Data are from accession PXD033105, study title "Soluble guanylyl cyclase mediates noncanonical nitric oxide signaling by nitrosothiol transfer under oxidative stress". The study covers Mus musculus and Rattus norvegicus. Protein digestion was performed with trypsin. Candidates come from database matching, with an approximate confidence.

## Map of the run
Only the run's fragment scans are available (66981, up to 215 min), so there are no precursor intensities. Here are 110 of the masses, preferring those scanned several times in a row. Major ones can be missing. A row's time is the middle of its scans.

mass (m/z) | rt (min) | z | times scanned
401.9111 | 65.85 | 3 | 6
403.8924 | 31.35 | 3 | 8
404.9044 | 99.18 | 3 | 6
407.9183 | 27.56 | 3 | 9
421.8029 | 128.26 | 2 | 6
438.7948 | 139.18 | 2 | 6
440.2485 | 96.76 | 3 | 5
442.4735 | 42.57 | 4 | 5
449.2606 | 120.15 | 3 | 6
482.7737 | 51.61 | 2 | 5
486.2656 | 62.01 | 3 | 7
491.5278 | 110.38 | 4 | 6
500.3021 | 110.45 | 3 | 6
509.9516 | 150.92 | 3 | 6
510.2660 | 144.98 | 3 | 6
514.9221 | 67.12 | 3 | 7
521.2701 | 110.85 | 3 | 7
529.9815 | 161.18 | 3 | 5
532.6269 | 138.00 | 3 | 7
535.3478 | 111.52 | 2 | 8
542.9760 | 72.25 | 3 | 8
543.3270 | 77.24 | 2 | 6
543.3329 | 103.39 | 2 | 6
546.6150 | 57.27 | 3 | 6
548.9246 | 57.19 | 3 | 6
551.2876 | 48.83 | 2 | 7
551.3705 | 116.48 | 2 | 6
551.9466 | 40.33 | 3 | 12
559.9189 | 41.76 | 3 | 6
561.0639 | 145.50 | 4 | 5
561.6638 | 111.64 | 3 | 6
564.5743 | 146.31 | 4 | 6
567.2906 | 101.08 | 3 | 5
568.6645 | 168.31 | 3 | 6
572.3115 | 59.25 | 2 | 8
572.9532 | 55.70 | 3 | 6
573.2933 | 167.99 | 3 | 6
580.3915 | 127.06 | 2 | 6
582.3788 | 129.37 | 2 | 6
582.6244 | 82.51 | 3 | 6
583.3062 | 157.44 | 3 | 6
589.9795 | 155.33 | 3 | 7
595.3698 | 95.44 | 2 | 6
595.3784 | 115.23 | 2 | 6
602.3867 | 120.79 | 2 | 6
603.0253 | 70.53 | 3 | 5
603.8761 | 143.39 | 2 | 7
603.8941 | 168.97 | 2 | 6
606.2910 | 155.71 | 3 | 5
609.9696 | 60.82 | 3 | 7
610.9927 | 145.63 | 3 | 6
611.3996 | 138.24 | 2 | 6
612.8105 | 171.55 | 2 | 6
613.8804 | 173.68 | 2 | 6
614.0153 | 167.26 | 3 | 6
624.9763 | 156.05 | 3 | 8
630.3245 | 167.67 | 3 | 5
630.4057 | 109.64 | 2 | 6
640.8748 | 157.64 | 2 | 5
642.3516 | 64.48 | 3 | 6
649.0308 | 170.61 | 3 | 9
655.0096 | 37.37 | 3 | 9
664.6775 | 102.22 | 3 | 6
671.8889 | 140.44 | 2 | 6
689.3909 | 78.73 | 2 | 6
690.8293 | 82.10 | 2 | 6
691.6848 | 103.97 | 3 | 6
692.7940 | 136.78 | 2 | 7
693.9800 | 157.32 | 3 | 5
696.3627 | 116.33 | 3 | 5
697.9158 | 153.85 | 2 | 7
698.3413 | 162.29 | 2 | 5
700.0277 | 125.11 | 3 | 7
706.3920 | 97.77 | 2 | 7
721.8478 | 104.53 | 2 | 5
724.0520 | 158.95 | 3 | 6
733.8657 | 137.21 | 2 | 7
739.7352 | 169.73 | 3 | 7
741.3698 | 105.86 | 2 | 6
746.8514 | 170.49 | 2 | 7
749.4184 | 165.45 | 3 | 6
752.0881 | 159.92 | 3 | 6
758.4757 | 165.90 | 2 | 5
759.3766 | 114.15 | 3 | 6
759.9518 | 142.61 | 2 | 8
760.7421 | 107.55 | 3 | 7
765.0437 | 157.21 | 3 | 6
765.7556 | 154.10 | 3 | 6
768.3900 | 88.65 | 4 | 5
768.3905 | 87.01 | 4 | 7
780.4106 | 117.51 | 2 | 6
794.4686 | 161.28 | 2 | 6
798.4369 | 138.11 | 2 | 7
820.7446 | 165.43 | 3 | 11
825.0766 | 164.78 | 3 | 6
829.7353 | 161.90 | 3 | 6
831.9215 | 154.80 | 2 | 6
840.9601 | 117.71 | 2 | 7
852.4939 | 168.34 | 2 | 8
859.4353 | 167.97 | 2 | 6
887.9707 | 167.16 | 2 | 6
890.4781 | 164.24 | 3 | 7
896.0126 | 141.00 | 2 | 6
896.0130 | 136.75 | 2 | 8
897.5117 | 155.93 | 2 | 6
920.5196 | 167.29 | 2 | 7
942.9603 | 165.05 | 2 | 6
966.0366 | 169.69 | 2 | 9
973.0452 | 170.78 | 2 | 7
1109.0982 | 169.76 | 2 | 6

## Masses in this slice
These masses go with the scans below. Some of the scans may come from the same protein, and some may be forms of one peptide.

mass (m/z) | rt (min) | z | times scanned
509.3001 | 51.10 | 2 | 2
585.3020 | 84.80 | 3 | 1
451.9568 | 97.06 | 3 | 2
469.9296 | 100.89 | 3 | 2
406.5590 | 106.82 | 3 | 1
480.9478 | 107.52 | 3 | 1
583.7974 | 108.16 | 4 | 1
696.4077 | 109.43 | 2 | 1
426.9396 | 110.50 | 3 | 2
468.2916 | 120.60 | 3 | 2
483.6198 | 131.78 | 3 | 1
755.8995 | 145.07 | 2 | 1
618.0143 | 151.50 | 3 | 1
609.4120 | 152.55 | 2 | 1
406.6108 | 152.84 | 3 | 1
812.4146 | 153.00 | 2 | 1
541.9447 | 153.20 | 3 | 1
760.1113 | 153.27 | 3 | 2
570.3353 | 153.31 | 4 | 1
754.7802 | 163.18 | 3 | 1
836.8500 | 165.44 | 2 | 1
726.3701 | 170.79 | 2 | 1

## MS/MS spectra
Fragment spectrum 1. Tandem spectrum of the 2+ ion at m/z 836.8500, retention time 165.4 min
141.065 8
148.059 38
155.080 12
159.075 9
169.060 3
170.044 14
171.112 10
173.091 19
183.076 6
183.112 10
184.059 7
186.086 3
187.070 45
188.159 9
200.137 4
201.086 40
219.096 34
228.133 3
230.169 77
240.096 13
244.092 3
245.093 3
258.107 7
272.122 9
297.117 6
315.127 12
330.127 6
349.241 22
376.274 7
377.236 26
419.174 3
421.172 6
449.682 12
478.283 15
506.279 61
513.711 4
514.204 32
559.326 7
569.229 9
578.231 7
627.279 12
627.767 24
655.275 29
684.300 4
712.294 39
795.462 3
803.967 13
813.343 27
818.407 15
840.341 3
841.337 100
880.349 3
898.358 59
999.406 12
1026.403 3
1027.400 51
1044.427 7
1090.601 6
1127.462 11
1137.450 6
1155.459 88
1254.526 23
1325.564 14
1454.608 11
Ranked matches:
#1 (tmt)-FEC(mmts)GEGEQVAEAE (0.99)
Source protein: Elongation factor Ts, mitochondrial (Tsfm, Q9QYU2, Rattus norvegicus)
Labelled peaks:
ion	m/z
y1	148.059
GE-CO internal	159.075
GE-H2O internal	169.060
VA internal	171.112
GE internal	187.070
QV-CO internal	200.137
y2-H2O	201.086
y2	219.096
QV internal	228.133
intact tag	230.169
EQ-H2O internal	240.096
GEG internal	244.092
EQ internal	258.107
AEA internal	272.122
GEQ-H2O internal	297.117
GEQ internal	315.127
y3-H2O	330.127
a1	349.241
b1	377.236
y4	419.174
a2	478.283
b2	506.279
a3	627.279
b3	655.275
a4	684.300
b4	712.294
a5	813.343
b5	841.337
b6-H2O	880.349
b6	898.358
a7	999.406
b7	1027.400
a8	1127.462
b8-H2O	1137.450
b8	1155.459
b9	1254.526
b10	1325.564
b11	1454.608

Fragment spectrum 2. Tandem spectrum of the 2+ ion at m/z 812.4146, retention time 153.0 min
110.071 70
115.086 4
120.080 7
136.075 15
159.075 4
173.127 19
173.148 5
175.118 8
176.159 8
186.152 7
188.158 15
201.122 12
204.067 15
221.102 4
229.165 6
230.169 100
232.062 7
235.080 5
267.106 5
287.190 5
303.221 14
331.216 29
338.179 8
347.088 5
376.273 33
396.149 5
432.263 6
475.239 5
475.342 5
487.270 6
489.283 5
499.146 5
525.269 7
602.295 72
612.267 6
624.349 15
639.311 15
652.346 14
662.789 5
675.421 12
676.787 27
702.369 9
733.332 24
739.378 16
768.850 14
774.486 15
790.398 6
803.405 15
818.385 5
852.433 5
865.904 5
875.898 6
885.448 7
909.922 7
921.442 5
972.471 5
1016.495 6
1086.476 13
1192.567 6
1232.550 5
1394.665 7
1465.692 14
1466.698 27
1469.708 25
Ranked matches:
#1 (tmt)-TTGYSFVNC(mmts)K(tmt) (0.99)
Source protein: Elongation factor Ts, mitochondrial (Tsfm, Q9QYU2, Rattus norvegicus)
Labelled peaks:
ion	m/z
immonium F	120.080
immonium Y	136.075
intact tag	230.169
a1	303.221
b1	331.216
y1	376.273
b2	432.263
b3	489.283
y2	525.269
a4	624.349
y3	639.311
b4	652.346
b5	739.378
prec-H2O^2	803.405
y5	885.448
y6	972.471
y8	1192.567

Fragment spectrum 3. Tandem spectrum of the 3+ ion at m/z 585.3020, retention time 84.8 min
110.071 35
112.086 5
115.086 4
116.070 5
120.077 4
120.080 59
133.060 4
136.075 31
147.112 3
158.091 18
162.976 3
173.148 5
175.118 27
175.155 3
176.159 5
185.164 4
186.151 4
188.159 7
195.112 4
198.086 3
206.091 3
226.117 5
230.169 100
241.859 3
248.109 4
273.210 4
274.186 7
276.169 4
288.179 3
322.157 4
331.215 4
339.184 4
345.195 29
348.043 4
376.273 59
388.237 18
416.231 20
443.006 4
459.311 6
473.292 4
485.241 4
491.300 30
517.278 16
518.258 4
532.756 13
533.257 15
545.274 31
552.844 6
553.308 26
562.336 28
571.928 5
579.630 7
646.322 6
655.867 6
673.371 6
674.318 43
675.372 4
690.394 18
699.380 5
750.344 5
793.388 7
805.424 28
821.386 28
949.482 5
Ranked matches: unidentified

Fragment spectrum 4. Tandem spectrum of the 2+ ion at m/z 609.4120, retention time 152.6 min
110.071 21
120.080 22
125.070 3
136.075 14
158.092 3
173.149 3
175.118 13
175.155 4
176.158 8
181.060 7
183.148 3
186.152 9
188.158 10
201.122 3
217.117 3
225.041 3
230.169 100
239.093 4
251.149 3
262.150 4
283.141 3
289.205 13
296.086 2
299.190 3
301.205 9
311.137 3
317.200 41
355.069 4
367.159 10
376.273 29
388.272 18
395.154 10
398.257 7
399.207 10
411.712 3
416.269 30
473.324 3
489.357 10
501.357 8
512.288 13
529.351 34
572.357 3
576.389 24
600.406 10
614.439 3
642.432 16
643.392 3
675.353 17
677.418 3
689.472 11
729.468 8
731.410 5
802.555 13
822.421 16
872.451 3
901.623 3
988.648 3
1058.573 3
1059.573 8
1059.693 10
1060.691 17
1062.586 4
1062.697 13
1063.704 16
Ranked matches:
#1 (tmt)-SVLISLK(tmt) (0.90)
#2 (tmt)-SVIISIK(tmt) (0.10)
Mass alone cannot separate the I and L versions.
Source protein: Clathrin light chain A (Clta, P08081, Rattus norvegicus) (or a close relative)
Labelled peaks for the leading candidate:
ion	m/z
intact tag	230.169
a1	289.205
b1	317.200
y1	376.273
a2	388.272
b2-H2O	398.257
b2	416.269
y2	489.357
a3	501.357
b3	529.351
y3	576.389
prec-H2O^2	600.406
a4	614.439
b4	642.432
y4	689.472
b5	729.468
y5	802.555
y6	901.623

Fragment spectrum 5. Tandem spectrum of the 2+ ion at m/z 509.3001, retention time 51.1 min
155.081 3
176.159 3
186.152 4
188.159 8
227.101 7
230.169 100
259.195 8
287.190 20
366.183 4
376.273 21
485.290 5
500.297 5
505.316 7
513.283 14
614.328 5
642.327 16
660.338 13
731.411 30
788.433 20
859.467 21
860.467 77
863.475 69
Ranked matches: no peptide assigned

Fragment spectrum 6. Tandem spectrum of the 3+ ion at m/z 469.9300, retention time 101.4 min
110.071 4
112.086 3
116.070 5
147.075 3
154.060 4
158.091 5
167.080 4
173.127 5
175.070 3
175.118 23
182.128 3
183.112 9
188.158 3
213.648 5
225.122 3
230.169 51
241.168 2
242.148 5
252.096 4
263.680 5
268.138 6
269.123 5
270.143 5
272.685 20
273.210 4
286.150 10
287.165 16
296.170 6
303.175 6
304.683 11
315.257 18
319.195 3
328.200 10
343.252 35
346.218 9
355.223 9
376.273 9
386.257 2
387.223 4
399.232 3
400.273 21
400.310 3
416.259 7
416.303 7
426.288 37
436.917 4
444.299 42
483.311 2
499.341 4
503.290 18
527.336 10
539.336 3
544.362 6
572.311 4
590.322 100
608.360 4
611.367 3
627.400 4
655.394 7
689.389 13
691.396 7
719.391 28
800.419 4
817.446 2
Ranked matches:
#1 (tmt)-LTM(ox)QVSSLQR (0.99)
Source protein: Protein DEK (Dek, Q6AXS3, Rattus norvegicus)
Labelled peaks:
ion	m/z
immonium R-NH3	112.086
SS-CO internal	147.075
y1-NH3	158.091
SS internal	175.070
y1	175.118
intact tag	230.169
LQ internal	242.148
y2-NH3	286.150
y2	303.175
a1	315.257
b1	343.252
VSSL internal	387.223
y3-NH3	399.232
y3	416.259
a2	416.303
b2-H2O	426.288
b2	444.299
y4	503.290
b3-CH4SO	527.336
y5-H2O	572.311
y5	590.322
b4-CH4SO	655.394
y6	689.389
a4	691.396
b4	719.391
y7-NH3	800.419
y7	817.446

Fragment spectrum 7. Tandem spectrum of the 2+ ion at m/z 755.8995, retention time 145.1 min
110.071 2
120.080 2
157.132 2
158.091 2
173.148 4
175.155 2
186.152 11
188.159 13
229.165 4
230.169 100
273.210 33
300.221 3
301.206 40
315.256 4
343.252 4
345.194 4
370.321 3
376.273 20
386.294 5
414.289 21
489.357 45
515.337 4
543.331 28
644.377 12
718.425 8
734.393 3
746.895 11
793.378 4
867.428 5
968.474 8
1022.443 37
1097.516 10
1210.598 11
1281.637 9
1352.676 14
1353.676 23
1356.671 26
Ranked matches:
#1 (tmt)-ALETC(mmts)GGDLK(tmt) (0.99)
Source protein: Elongation factor Ts, mitochondrial (Tsfm, Q9QYU2, Rattus norvegicus)
Labelled peaks:
ion	m/z
intact tag	230.169
a1	273.210
b1	301.206
y1	376.273
a2	386.294
b2	414.289
y2	489.357
a3	515.337
b3	543.331
b4	644.377
y5	718.425
prec-H2O^2	746.895
b5	793.378
y6	867.428
y7	968.474
b8	1022.443
y8	1097.516
y9	1210.598

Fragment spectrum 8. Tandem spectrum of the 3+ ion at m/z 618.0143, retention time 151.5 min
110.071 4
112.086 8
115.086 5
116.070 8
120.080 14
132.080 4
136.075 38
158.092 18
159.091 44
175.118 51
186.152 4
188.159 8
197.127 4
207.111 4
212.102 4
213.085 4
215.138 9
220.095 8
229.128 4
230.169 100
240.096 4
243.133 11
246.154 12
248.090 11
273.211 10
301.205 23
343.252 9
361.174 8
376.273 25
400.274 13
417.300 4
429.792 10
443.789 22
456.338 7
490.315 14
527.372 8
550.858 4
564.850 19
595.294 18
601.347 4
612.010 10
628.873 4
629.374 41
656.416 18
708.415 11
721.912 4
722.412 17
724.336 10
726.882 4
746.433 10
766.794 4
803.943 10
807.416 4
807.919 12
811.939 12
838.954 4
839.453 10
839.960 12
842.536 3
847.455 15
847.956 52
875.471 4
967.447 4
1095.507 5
Ranked matches:
#1 (tmt)-AVK(tmt)ELEEWYAR (0.99)
Source protein: Clathrin light chain A (Clta, P08081, Rattus norvegicus)
Labelled peaks:
ion	m/z
immonium R-NH3	112.086
immonium Y	136.075
y1-NH3	158.092
immonium W	159.091
y1	175.118
EL-CO internal	215.138
y2-NH3	229.128
intact tag	230.169
EL internal	243.133
y2	246.154
a1	273.211
b1	301.205
b2	400.274
b4^2	443.789
b6^2	564.850
y4	595.294
prec-H2O^3	612.010
b7^2	629.374
b8^2	722.412
y5	724.336
y9^2	726.882
b9^2	803.943
b10^2	839.453
b10^2 iso1	839.960
y8	1095.507

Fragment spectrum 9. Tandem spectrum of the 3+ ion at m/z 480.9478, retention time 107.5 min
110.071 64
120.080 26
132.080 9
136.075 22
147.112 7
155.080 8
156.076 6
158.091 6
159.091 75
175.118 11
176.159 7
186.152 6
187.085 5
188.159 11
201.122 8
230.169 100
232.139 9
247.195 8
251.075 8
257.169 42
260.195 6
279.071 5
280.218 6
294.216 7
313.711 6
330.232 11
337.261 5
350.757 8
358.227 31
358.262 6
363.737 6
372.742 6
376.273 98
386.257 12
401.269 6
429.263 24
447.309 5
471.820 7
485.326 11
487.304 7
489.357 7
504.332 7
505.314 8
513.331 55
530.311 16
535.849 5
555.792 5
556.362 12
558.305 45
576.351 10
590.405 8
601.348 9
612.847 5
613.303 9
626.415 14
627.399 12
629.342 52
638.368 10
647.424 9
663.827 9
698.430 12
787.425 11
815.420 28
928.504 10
Ranked matches:
#1 (tmt)-QAEAWLHK(tmt) (0.99)
Source protein: Elongation factor Ts, mitochondrial (Tsfm, Q9QYU2, Rattus norvegicus)
Labelled peaks:
ion	m/z
immonium H	110.071
immonium W	159.091
intact tag	230.169
y2^2	257.169
y3^2	313.711
a1	330.232
b1	358.227
y1-H2O	358.262
y1	376.273
a2	401.269
b2	429.263
y2	513.331
a3	530.311
b3	558.305
a4	601.348
y3	626.415
b4	629.342
a5	787.425
b5	815.420
b6	928.504

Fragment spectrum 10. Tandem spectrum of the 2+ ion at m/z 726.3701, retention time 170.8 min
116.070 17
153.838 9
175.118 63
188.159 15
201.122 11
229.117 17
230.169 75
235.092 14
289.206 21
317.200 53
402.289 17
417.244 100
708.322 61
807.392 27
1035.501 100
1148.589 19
Ranked matches:
#1 (tmt)-SIC(mmts)EVLDLER (0.99)
Source protein: Protein DEK (Dek, Q6AXS3, Rattus norvegicus)
Labelled peaks:
ion	m/z
y1	175.118
EV-CO internal	201.122
EV internal	229.117
intact tag	230.169
a1	289.206
b1	317.200
a2	402.289
y3	417.244
b4	708.322
b5	807.392
b7	1035.501
b8	1148.589

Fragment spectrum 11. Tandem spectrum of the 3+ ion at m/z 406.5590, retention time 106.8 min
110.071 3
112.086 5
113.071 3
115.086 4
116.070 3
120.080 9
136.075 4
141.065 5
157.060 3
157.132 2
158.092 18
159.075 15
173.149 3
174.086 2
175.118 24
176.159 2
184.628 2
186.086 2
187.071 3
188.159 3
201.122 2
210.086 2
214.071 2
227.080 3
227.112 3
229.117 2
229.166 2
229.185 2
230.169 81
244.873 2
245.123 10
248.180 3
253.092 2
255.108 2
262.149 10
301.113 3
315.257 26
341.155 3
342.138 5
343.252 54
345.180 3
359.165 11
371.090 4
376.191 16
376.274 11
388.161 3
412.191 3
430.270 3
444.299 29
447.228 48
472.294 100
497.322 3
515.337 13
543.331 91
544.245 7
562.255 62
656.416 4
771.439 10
Ranked matches:
#1 (tmt)-LEALDANSR (0.99)
Source protein: Clathrin light chain A (Clta, P08081, Rattus norvegicus)
Labelled peaks:
ion	m/z
immonium R-NH3	112.086
y1-NH3	158.092
DA-CO internal	159.075
y1	175.118
AN internal	186.086
DA internal	187.071
LD-CO internal	201.122
LD internal	229.117
intact tag	230.169
y2-NH3	245.123
y2	262.149
DAN internal	301.113
a1	315.257
b1	343.252
y3-NH3	359.165
y3	376.191
a2	444.299
y4	447.228
b2	472.294
a3	515.337
b3	543.331
y5-H2O	544.245
y5	562.255
b4	656.416
b5	771.439

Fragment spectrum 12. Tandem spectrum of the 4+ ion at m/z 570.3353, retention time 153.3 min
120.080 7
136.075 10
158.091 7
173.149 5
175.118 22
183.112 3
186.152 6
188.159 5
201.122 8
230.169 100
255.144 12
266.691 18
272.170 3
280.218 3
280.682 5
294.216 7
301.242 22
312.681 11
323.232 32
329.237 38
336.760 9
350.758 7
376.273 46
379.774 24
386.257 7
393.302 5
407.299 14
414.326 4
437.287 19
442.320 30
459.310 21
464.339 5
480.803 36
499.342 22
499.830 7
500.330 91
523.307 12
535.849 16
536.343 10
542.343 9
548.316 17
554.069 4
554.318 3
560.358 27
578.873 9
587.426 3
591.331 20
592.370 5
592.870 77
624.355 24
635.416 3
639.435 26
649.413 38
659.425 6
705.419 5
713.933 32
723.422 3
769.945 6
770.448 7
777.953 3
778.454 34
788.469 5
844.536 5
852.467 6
Ranked matches:
#1 (tmt)-K(tmt)LLADANLEEVTM(ox)K(tmt) (0.99)
Source protein: Protein DEK (Dek, Q6AXS3, Rattus norvegicus)
Labelled peaks:
ion	m/z
intact tag	230.169
y3-CH4SO^2	280.682
b1^2	294.216
y3^2	312.681
b2^2	350.758
y1	376.273
b3^2	407.299
y2-CH4SO	459.310
b5^2	500.330
y2	523.307
b6^2	535.849
y3-CH4SO	560.358
b1	587.426
b7^2	592.870
y3	624.355
b8^2	649.413
y4-CH4SO	659.425
y4-H2O	705.419
b9^2	713.933
y4	723.422
b10-NH3^2	769.945
b10-NH3^2 iso1	770.448
b10^2	778.454
y5-CH4SO	788.469
y5	852.467

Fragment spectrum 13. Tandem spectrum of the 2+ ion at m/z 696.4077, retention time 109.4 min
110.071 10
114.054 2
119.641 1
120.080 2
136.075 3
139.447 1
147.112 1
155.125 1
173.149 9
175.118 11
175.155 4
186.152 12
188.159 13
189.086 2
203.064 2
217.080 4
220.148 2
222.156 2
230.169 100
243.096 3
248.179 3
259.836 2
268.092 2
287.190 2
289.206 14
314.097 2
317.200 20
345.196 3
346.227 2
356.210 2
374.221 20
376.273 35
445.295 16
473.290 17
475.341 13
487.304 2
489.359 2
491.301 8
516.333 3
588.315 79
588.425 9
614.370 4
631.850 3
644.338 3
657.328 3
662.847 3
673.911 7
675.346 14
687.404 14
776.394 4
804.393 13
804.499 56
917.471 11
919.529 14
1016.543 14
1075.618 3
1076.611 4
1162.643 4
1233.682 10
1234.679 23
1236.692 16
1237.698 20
Ranked matches:
#1 (tmt)-SGVN(deam)SELVK(tmt) (0.99)
Source protein: Protein DEK (Dek, Q6AXS3, Rattus norvegicus)
Labelled peaks:
ion	m/z
SE-CO internal	189.086
N(deam)S internal	203.064
SE internal	217.080
intact tag	230.169
a1	289.206
b1	317.200
a2	346.227
b2-H2O	356.210
b2	374.221
y1	376.273
a3	445.295
b3	473.290
y2	475.341
b4	588.315
y3	588.425
b5	675.346
prec-H2O^2	687.404
a6	776.394
b6	804.393
y5	804.499
b7	917.471
y6	919.529
b8	1016.543
y8	1075.618

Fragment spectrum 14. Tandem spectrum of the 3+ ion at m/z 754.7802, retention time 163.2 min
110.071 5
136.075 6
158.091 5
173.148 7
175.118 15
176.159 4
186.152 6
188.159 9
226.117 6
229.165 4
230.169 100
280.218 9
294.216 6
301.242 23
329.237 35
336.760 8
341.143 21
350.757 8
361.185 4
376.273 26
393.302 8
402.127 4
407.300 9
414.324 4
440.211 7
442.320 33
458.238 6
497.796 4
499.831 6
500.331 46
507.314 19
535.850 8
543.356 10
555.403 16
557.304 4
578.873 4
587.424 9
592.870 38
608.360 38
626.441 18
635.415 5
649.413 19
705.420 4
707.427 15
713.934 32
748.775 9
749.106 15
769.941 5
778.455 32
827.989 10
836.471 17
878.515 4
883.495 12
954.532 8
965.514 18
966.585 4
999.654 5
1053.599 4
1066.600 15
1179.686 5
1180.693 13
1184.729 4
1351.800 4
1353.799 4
Compared with scan 12, the neutral mass is about 15.99 Da lighter. Shared peaks include that scan's b3^2, b5^2, b6^2, b7^2, b8^2, b9^2, b10^2 and y1. Moved by the same mass: that scan's y2 to 507.314, y3 to 608.360, y4 to 707.427, y5 to 836.471.
Ranked matches:
#1 (tmt)-K(tmt)LLADANLEEVTMK(tmt) (0.99)
Source protein: Protein DEK (Dek, Q6AXS3, Rattus norvegicus)
Labelled peaks:
ion	m/z
intact tag	230.169
b1^2	294.216
b2^2	350.757
y1	376.273
b3^2	407.300
b5^2	500.331
y2	507.314
b6^2	535.850
b1	587.424
b7^2	592.870
y3	608.360
b8^2	649.413
b9-NH3^2	705.420
y4	707.427
b9^2	713.934
prec-H2O^3	748.775
prec-NH3^3	749.106
b10-NH3^2	769.941
b10^2	778.455
b11^2	827.989
y5	836.471
b12^2	878.515
y6	965.514
b5	999.654
b7	1184.729

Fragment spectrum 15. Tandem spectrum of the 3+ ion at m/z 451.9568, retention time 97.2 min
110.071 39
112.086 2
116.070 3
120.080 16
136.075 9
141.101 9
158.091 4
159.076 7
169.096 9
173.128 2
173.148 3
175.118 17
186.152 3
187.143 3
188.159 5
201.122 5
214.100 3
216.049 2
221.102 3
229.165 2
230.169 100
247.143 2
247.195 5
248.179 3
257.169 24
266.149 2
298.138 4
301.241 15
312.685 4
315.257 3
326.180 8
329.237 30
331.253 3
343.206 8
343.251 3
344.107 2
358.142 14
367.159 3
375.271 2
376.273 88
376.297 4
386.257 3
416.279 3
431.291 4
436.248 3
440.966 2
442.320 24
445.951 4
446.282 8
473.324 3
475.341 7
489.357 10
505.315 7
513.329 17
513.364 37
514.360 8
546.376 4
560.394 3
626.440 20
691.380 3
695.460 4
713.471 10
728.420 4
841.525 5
Ranked matches:
#1 (tmt)-VLALSQHK(tmt) (0.99)
Source protein: Pumilio homolog 2 (Pum2, Q80U58, Mus musculus)
Labelled peaks:
ion	m/z
immonium H	110.071
LS-CO internal	173.128
LS internal	201.122
intact tag	230.169
y2^2	257.169
a1	301.241
y3-NH3^2	312.685
b1	329.237
y1	376.273
b2	442.320
prec-H2O^3	445.951
prec-NH3^3	446.282
y2	513.329
b4	626.440
b5-H2O	695.460
b5	713.471
y4	728.420
b6	841.525

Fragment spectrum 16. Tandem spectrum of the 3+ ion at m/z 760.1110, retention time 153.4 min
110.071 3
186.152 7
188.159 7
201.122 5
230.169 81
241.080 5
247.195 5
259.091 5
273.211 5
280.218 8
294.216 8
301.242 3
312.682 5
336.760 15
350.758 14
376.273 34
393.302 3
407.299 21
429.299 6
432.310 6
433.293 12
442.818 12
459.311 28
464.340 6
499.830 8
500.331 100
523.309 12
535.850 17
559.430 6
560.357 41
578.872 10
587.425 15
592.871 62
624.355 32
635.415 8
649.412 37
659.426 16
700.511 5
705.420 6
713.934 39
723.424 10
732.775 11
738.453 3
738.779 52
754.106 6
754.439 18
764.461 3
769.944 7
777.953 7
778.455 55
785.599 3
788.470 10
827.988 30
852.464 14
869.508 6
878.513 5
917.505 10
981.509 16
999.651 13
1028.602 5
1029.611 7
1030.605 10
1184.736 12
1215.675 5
The same neutral mass as scan 12, at another charge and at about the same time. Recurring here: scan 12's b9^2, b10^2, y1, y2, y3, y3^2, y4 and y5.
Ranked matches:
#1 (tmt)-K(tmt)LLADANLEEVTM(ox)K(tmt) (0.99)
Source protein: Protein DEK (Dek, Q6AXS3, Rattus norvegicus)
Labelled peaks:
ion	m/z
VT internal	201.122
intact tag	230.169
EE-H2O internal	241.080
EE internal	259.091
b1^2	294.216
y3^2	312.682
b2^2	350.758
y1	376.273
b3^2	407.299
b4^2	442.818
y2-CH4SO	459.311
b5^2	500.331
y2	523.309
b6^2	535.850
a1	559.430
y3-CH4SO	560.357
b1	587.425
b7^2	592.871
y3	624.355
b8^2	649.412
y4-CH4SO	659.426
b2	700.511
y4-H2O	705.420
b9^2	713.934
y4	723.424
prec-CH4SO^3	738.779
prec-H2O^3	754.106
prec-NH3^3	754.439
b10-NH3^2	769.944
b10^2	778.455
a3	785.599
y5-CH4SO	788.470
b11^2	827.988
y5	852.464
b12-H2O^2	869.508
b12^2	878.513
y6-CH4SO	917.505
y6	981.509
b5	999.651
b7	1184.736
y9-CH4SO	1215.675

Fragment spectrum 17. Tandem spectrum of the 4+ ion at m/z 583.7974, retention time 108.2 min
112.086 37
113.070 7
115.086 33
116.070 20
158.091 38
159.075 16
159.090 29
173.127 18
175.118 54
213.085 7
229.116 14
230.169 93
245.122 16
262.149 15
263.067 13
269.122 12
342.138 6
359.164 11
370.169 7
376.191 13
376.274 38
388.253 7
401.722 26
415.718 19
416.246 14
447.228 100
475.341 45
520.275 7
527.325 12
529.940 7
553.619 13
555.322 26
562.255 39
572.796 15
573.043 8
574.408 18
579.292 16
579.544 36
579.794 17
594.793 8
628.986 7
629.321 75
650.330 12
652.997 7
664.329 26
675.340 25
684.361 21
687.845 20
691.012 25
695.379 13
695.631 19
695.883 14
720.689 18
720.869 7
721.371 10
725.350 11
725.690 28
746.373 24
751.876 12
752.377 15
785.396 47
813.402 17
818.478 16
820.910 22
Relative to scan 11, this peptide measures about 1114.51 Da heavier. Recurring here: scan 11's y1, y2, y3, y4 and y5.
Ranked matches:
#1 (tmt)-WREEQTERLEALDANSR (0.99)
Source protein: Clathrin light chain A (Clta, P08081, Rattus norvegicus)
Labelled peaks:
ion	m/z
immonium R-NH3	112.086
y1-NH3	158.091
immonium W	159.090
y1	175.118
LD internal	229.116
intact tag	230.169
y2-NH3	245.122
y2	262.149
y3-NH3	359.164
y3	376.191
a1	388.253
b4^2	415.718
b1	416.246
y4	447.228
b2-NH3	555.322
y5	562.255
y10^2	572.796
prec-H2O^4	579.292
prec-NH3^4	579.544
prec-NH3^4 iso1	579.794
b7^2	594.793
b13^3	629.321
b14^3	652.997
b8-NH3^2	664.329
y6	675.340
b3-NH3	684.361
y12^2	687.845
b15^3	691.012
b9-NH3^2	720.869
b9-NH3^2 iso1	721.371
y7	746.373
y13^2	751.876
y13^2 iso1	752.377
b10-NH3^2	785.396
b4-NH3	813.402
b11-NH3^2	820.910

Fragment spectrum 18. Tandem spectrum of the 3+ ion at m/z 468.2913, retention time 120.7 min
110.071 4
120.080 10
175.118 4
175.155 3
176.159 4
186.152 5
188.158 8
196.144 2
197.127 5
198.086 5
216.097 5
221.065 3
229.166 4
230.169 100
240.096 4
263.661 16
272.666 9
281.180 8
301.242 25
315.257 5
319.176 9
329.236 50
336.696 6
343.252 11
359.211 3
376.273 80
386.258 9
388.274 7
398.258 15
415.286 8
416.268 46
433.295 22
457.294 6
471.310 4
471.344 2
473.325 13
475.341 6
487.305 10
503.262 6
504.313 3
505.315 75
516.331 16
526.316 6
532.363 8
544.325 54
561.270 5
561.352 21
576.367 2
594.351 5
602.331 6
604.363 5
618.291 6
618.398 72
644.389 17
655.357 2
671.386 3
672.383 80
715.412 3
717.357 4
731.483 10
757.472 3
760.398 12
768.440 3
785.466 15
Ranked matches:
#1 (tmt)-VSQQILEK(tmt) (0.99)
Source protein: Complex I assembly factor ACAD9, mitochondrial (Acad9, B1WC61, Rattus norvegicus)
Labelled peaks:
ion	m/z
SQ-H2O internal	198.086
SQ internal	216.097
intact tag	230.169
a1	301.242
b1	329.236
y1	376.273
a2	388.274
b2-H2O	398.258
b2	416.268
y2-H2O	487.305
y2	505.315
a3	516.331
b3-H2O	526.316
b3	544.325
y3	618.398
a4	644.389
b4-NH3	655.357
b4	672.383
y4	731.483
a5	757.472
b5-NH3	768.440
b5	785.466

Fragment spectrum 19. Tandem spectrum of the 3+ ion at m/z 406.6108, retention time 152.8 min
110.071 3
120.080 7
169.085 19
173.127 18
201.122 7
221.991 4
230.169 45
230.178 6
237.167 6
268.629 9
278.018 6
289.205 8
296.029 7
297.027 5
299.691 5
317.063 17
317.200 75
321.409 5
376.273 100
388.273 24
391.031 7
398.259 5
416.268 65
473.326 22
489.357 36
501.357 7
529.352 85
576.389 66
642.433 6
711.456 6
The same neutral mass as scan 4, at another charge and at about the same time. The peaks in common include scan 4's b1, b2, b3, b4, y1, y2 and y3.
Ranked matches:
#1 (tmt)-SVLISLK(tmt) (0.90)
#2 (tmt)-SVIISIK(tmt) (0.10)
Mass alone cannot separate the I and L versions.
Source protein: Clathrin light chain A (Clta, P08081, Rattus norvegicus) (or a close relative)
Labelled peaks for the leading candidate:
ion	m/z
IS-CO internal	173.127
IS internal	201.122
intact tag	230.169
a1	289.205
b1	317.200
y1	376.273
a2	388.273
b2-H2O	398.259
b2	416.268
y2	489.357
a3	501.357
b3	529.352
y3	576.389
b4	642.433
b5-H2O	711.456

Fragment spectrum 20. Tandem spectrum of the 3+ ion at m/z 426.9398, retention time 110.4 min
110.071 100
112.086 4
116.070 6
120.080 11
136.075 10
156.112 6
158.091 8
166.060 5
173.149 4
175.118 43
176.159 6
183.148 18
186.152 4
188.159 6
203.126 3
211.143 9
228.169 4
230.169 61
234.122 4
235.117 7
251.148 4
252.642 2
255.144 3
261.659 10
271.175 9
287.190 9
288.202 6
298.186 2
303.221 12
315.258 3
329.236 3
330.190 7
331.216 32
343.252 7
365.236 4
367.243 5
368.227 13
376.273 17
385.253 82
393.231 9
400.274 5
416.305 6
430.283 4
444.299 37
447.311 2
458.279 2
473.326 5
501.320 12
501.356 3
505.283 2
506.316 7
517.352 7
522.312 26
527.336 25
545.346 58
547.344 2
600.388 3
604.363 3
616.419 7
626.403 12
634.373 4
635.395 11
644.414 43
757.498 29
Ranked matches:
#1 (tmt)-TLTVLHPLR (0.99)
Source protein: Protein YIPF5 (Yipf5, Q5XID0, Rattus norvegicus)
Labelled peaks:
ion	m/z
immonium H	110.071
immonium R-NH3	112.086
y1-NH3	158.091
y1	175.118
PL-CO internal	183.148
PL internal	211.143
intact tag	230.169
HP internal	235.117
LH internal	251.148
y4^2	261.659
y2-NH3	271.175
y2	288.202
a1	303.221
b1	331.216
y3-H2O	367.243
y3-NH3	368.227
y3	385.253
a2	416.305
b2	444.299
y4-NH3	505.283
a3	517.352
y4	522.312
b3-H2O	527.336
b3	545.346
a4	616.419
b4-H2O	626.403
y5	635.395
b4	644.414
b5	757.498

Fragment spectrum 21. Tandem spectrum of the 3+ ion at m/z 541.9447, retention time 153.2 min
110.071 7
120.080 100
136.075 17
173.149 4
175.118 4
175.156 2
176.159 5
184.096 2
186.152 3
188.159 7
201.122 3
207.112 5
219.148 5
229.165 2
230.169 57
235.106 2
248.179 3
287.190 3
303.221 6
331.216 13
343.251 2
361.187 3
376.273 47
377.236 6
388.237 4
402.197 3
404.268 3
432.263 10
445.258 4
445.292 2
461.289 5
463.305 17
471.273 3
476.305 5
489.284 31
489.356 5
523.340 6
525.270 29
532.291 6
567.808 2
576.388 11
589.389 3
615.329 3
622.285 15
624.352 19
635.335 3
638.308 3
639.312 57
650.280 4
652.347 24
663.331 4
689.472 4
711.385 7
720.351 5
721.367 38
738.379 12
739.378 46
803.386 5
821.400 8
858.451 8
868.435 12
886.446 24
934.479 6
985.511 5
The same neutral mass as scan 2, in a different charge state and at about the same time. The peaks in common include that scan's b1, b2, b3, b4, b5, y1, y2 and y3.
Ranked matches:
#1 (tmt)-TTGYSFVNC(mmts)K(tmt) (0.99)
Source protein: Elongation factor Ts, mitochondrial (Tsfm, Q9QYU2, Rattus norvegicus)
Labelled peaks:
ion	m/z
immonium F	120.080
immonium Y	136.075
SF-CO internal	207.112
intact tag	230.169
SF internal	235.106
a1	303.221
b1	331.216
FVN internal	361.187
y1	376.273
a2	404.268
b2	432.263
a3	461.289
b3-H2O	471.273
b3	489.284
y2	525.270
y3-NH3	622.285
a4	624.352
y9-H2O^2	638.308
y3	639.312
b4	652.347
a5	711.385
b5-H2O	721.367
y4	738.379
b5	739.378
a6	858.451
b6-H2O	868.435
b6	886.446
b7	985.511

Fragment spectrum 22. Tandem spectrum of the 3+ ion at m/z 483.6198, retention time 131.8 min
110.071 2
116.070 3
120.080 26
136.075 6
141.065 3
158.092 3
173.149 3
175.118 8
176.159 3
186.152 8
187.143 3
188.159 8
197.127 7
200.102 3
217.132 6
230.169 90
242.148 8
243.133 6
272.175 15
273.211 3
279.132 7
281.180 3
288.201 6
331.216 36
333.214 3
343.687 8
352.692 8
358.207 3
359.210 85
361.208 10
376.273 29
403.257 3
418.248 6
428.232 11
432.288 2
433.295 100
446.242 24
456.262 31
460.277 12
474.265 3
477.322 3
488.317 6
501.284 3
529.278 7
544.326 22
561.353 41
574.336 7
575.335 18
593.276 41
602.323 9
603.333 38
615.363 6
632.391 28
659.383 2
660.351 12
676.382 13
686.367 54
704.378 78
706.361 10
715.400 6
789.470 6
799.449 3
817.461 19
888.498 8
Ranked matches:
#1 (tmt)-EPFTIAQGK(tmt) (0.99)
Source protein: Protein DEK (Dek, Q6AXS3, Rattus norvegicus)
Labelled peaks:
ion	m/z
immonium F	120.080
AQ internal	200.102
intact tag	230.169
y3^2	281.180
a1	331.216
b1	359.210
y1	376.273
y2	433.295
b2	456.262
y3-NH3	544.326
y3	561.353
a3	575.335
b3	603.333
y4-NH3	615.363
y4	632.391
a4	676.382
b4-H2O	686.367
b4	704.378
a5	789.470
b5-H2O	799.449
b5	817.461
b6	888.498

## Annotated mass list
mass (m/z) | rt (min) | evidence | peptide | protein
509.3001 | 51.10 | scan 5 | unknown | -
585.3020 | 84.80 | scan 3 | unknown | -
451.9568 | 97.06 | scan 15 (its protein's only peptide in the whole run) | (tmt)-VLALSQHK(tmt) | Pum2 (rests on one peptide)
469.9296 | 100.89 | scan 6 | (tmt)-LTM(ox)QVSSLQR | Dek
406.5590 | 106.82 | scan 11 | (tmt)-LEALDANSR | Clta
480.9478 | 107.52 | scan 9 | (tmt)-QAEAWLHK(tmt) | Tsfm
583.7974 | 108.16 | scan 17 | (tmt)-WREEQTERLEALDANSR | Clta
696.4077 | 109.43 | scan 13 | (tmt)-SGVN(deam)SELVK(tmt) | Dek
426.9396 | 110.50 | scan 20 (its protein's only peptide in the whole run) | (tmt)-TLTVLHPLR | Yipf5 (rests on one peptide)
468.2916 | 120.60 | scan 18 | (tmt)-VSQQILEK(tmt) | Acad9
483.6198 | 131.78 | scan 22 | (tmt)-EPFTIAQGK(tmt) | Dek
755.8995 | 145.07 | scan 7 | (tmt)-ALETC(mmts)GGDLK(tmt) | Tsfm
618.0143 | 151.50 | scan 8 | (tmt)-AVK(tmt)ELEEWYAR | Clta
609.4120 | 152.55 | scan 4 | (tmt)-SVLISLK(tmt) | Clta (or a close relative)
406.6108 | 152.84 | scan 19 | (tmt)-SVLISLK(tmt) | Clta (or a close relative)
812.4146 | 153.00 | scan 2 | (tmt)-TTGYSFVNC(mmts)K(tmt) | Tsfm
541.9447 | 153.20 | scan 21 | (tmt)-TTGYSFVNC(mmts)K(tmt) | Tsfm
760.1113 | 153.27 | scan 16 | (tmt)-K(tmt)LLADANLEEVTM(ox)K(tmt) | Dek
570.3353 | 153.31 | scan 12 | (tmt)-K(tmt)LLADANLEEVTM(ox)K(tmt) | Dek
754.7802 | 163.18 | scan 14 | (tmt)-K(tmt)LLADANLEEVTMK(tmt) | Dek
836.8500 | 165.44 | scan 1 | (tmt)-FEC(mmts)GEGEQVAEAE | Tsfm
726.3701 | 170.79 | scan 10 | (tmt)-SIC(mmts)EVLDLER | Dek

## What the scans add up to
- Scans 1, 2, 7, 9 and 21: 4 peptides of Elongation factor Ts, mitochondrial (Tsfm, Q9QYU2, Rattus norvegicus). These scans cover residues 55-64, 66-83 and 312-324 of its 324 residues.
- Scans 4, 8, 11, 17 and 19: 4 peptides of Clathrin light chain A (Clta, P08081, Rattus norvegicus). These scans cover residues 113-129, 139-149 and 236-242 of its 248 residues. 1 of the peptides could also come from a close relative.
- Scans 6, 10, 12, 13, 14, 16 and 22: 5 peptides of Protein DEK (Dek, Q6AXS3, Rattus norvegicus). These scans cover residues 68-86, 161-179 and 334-347 of its 378 residues.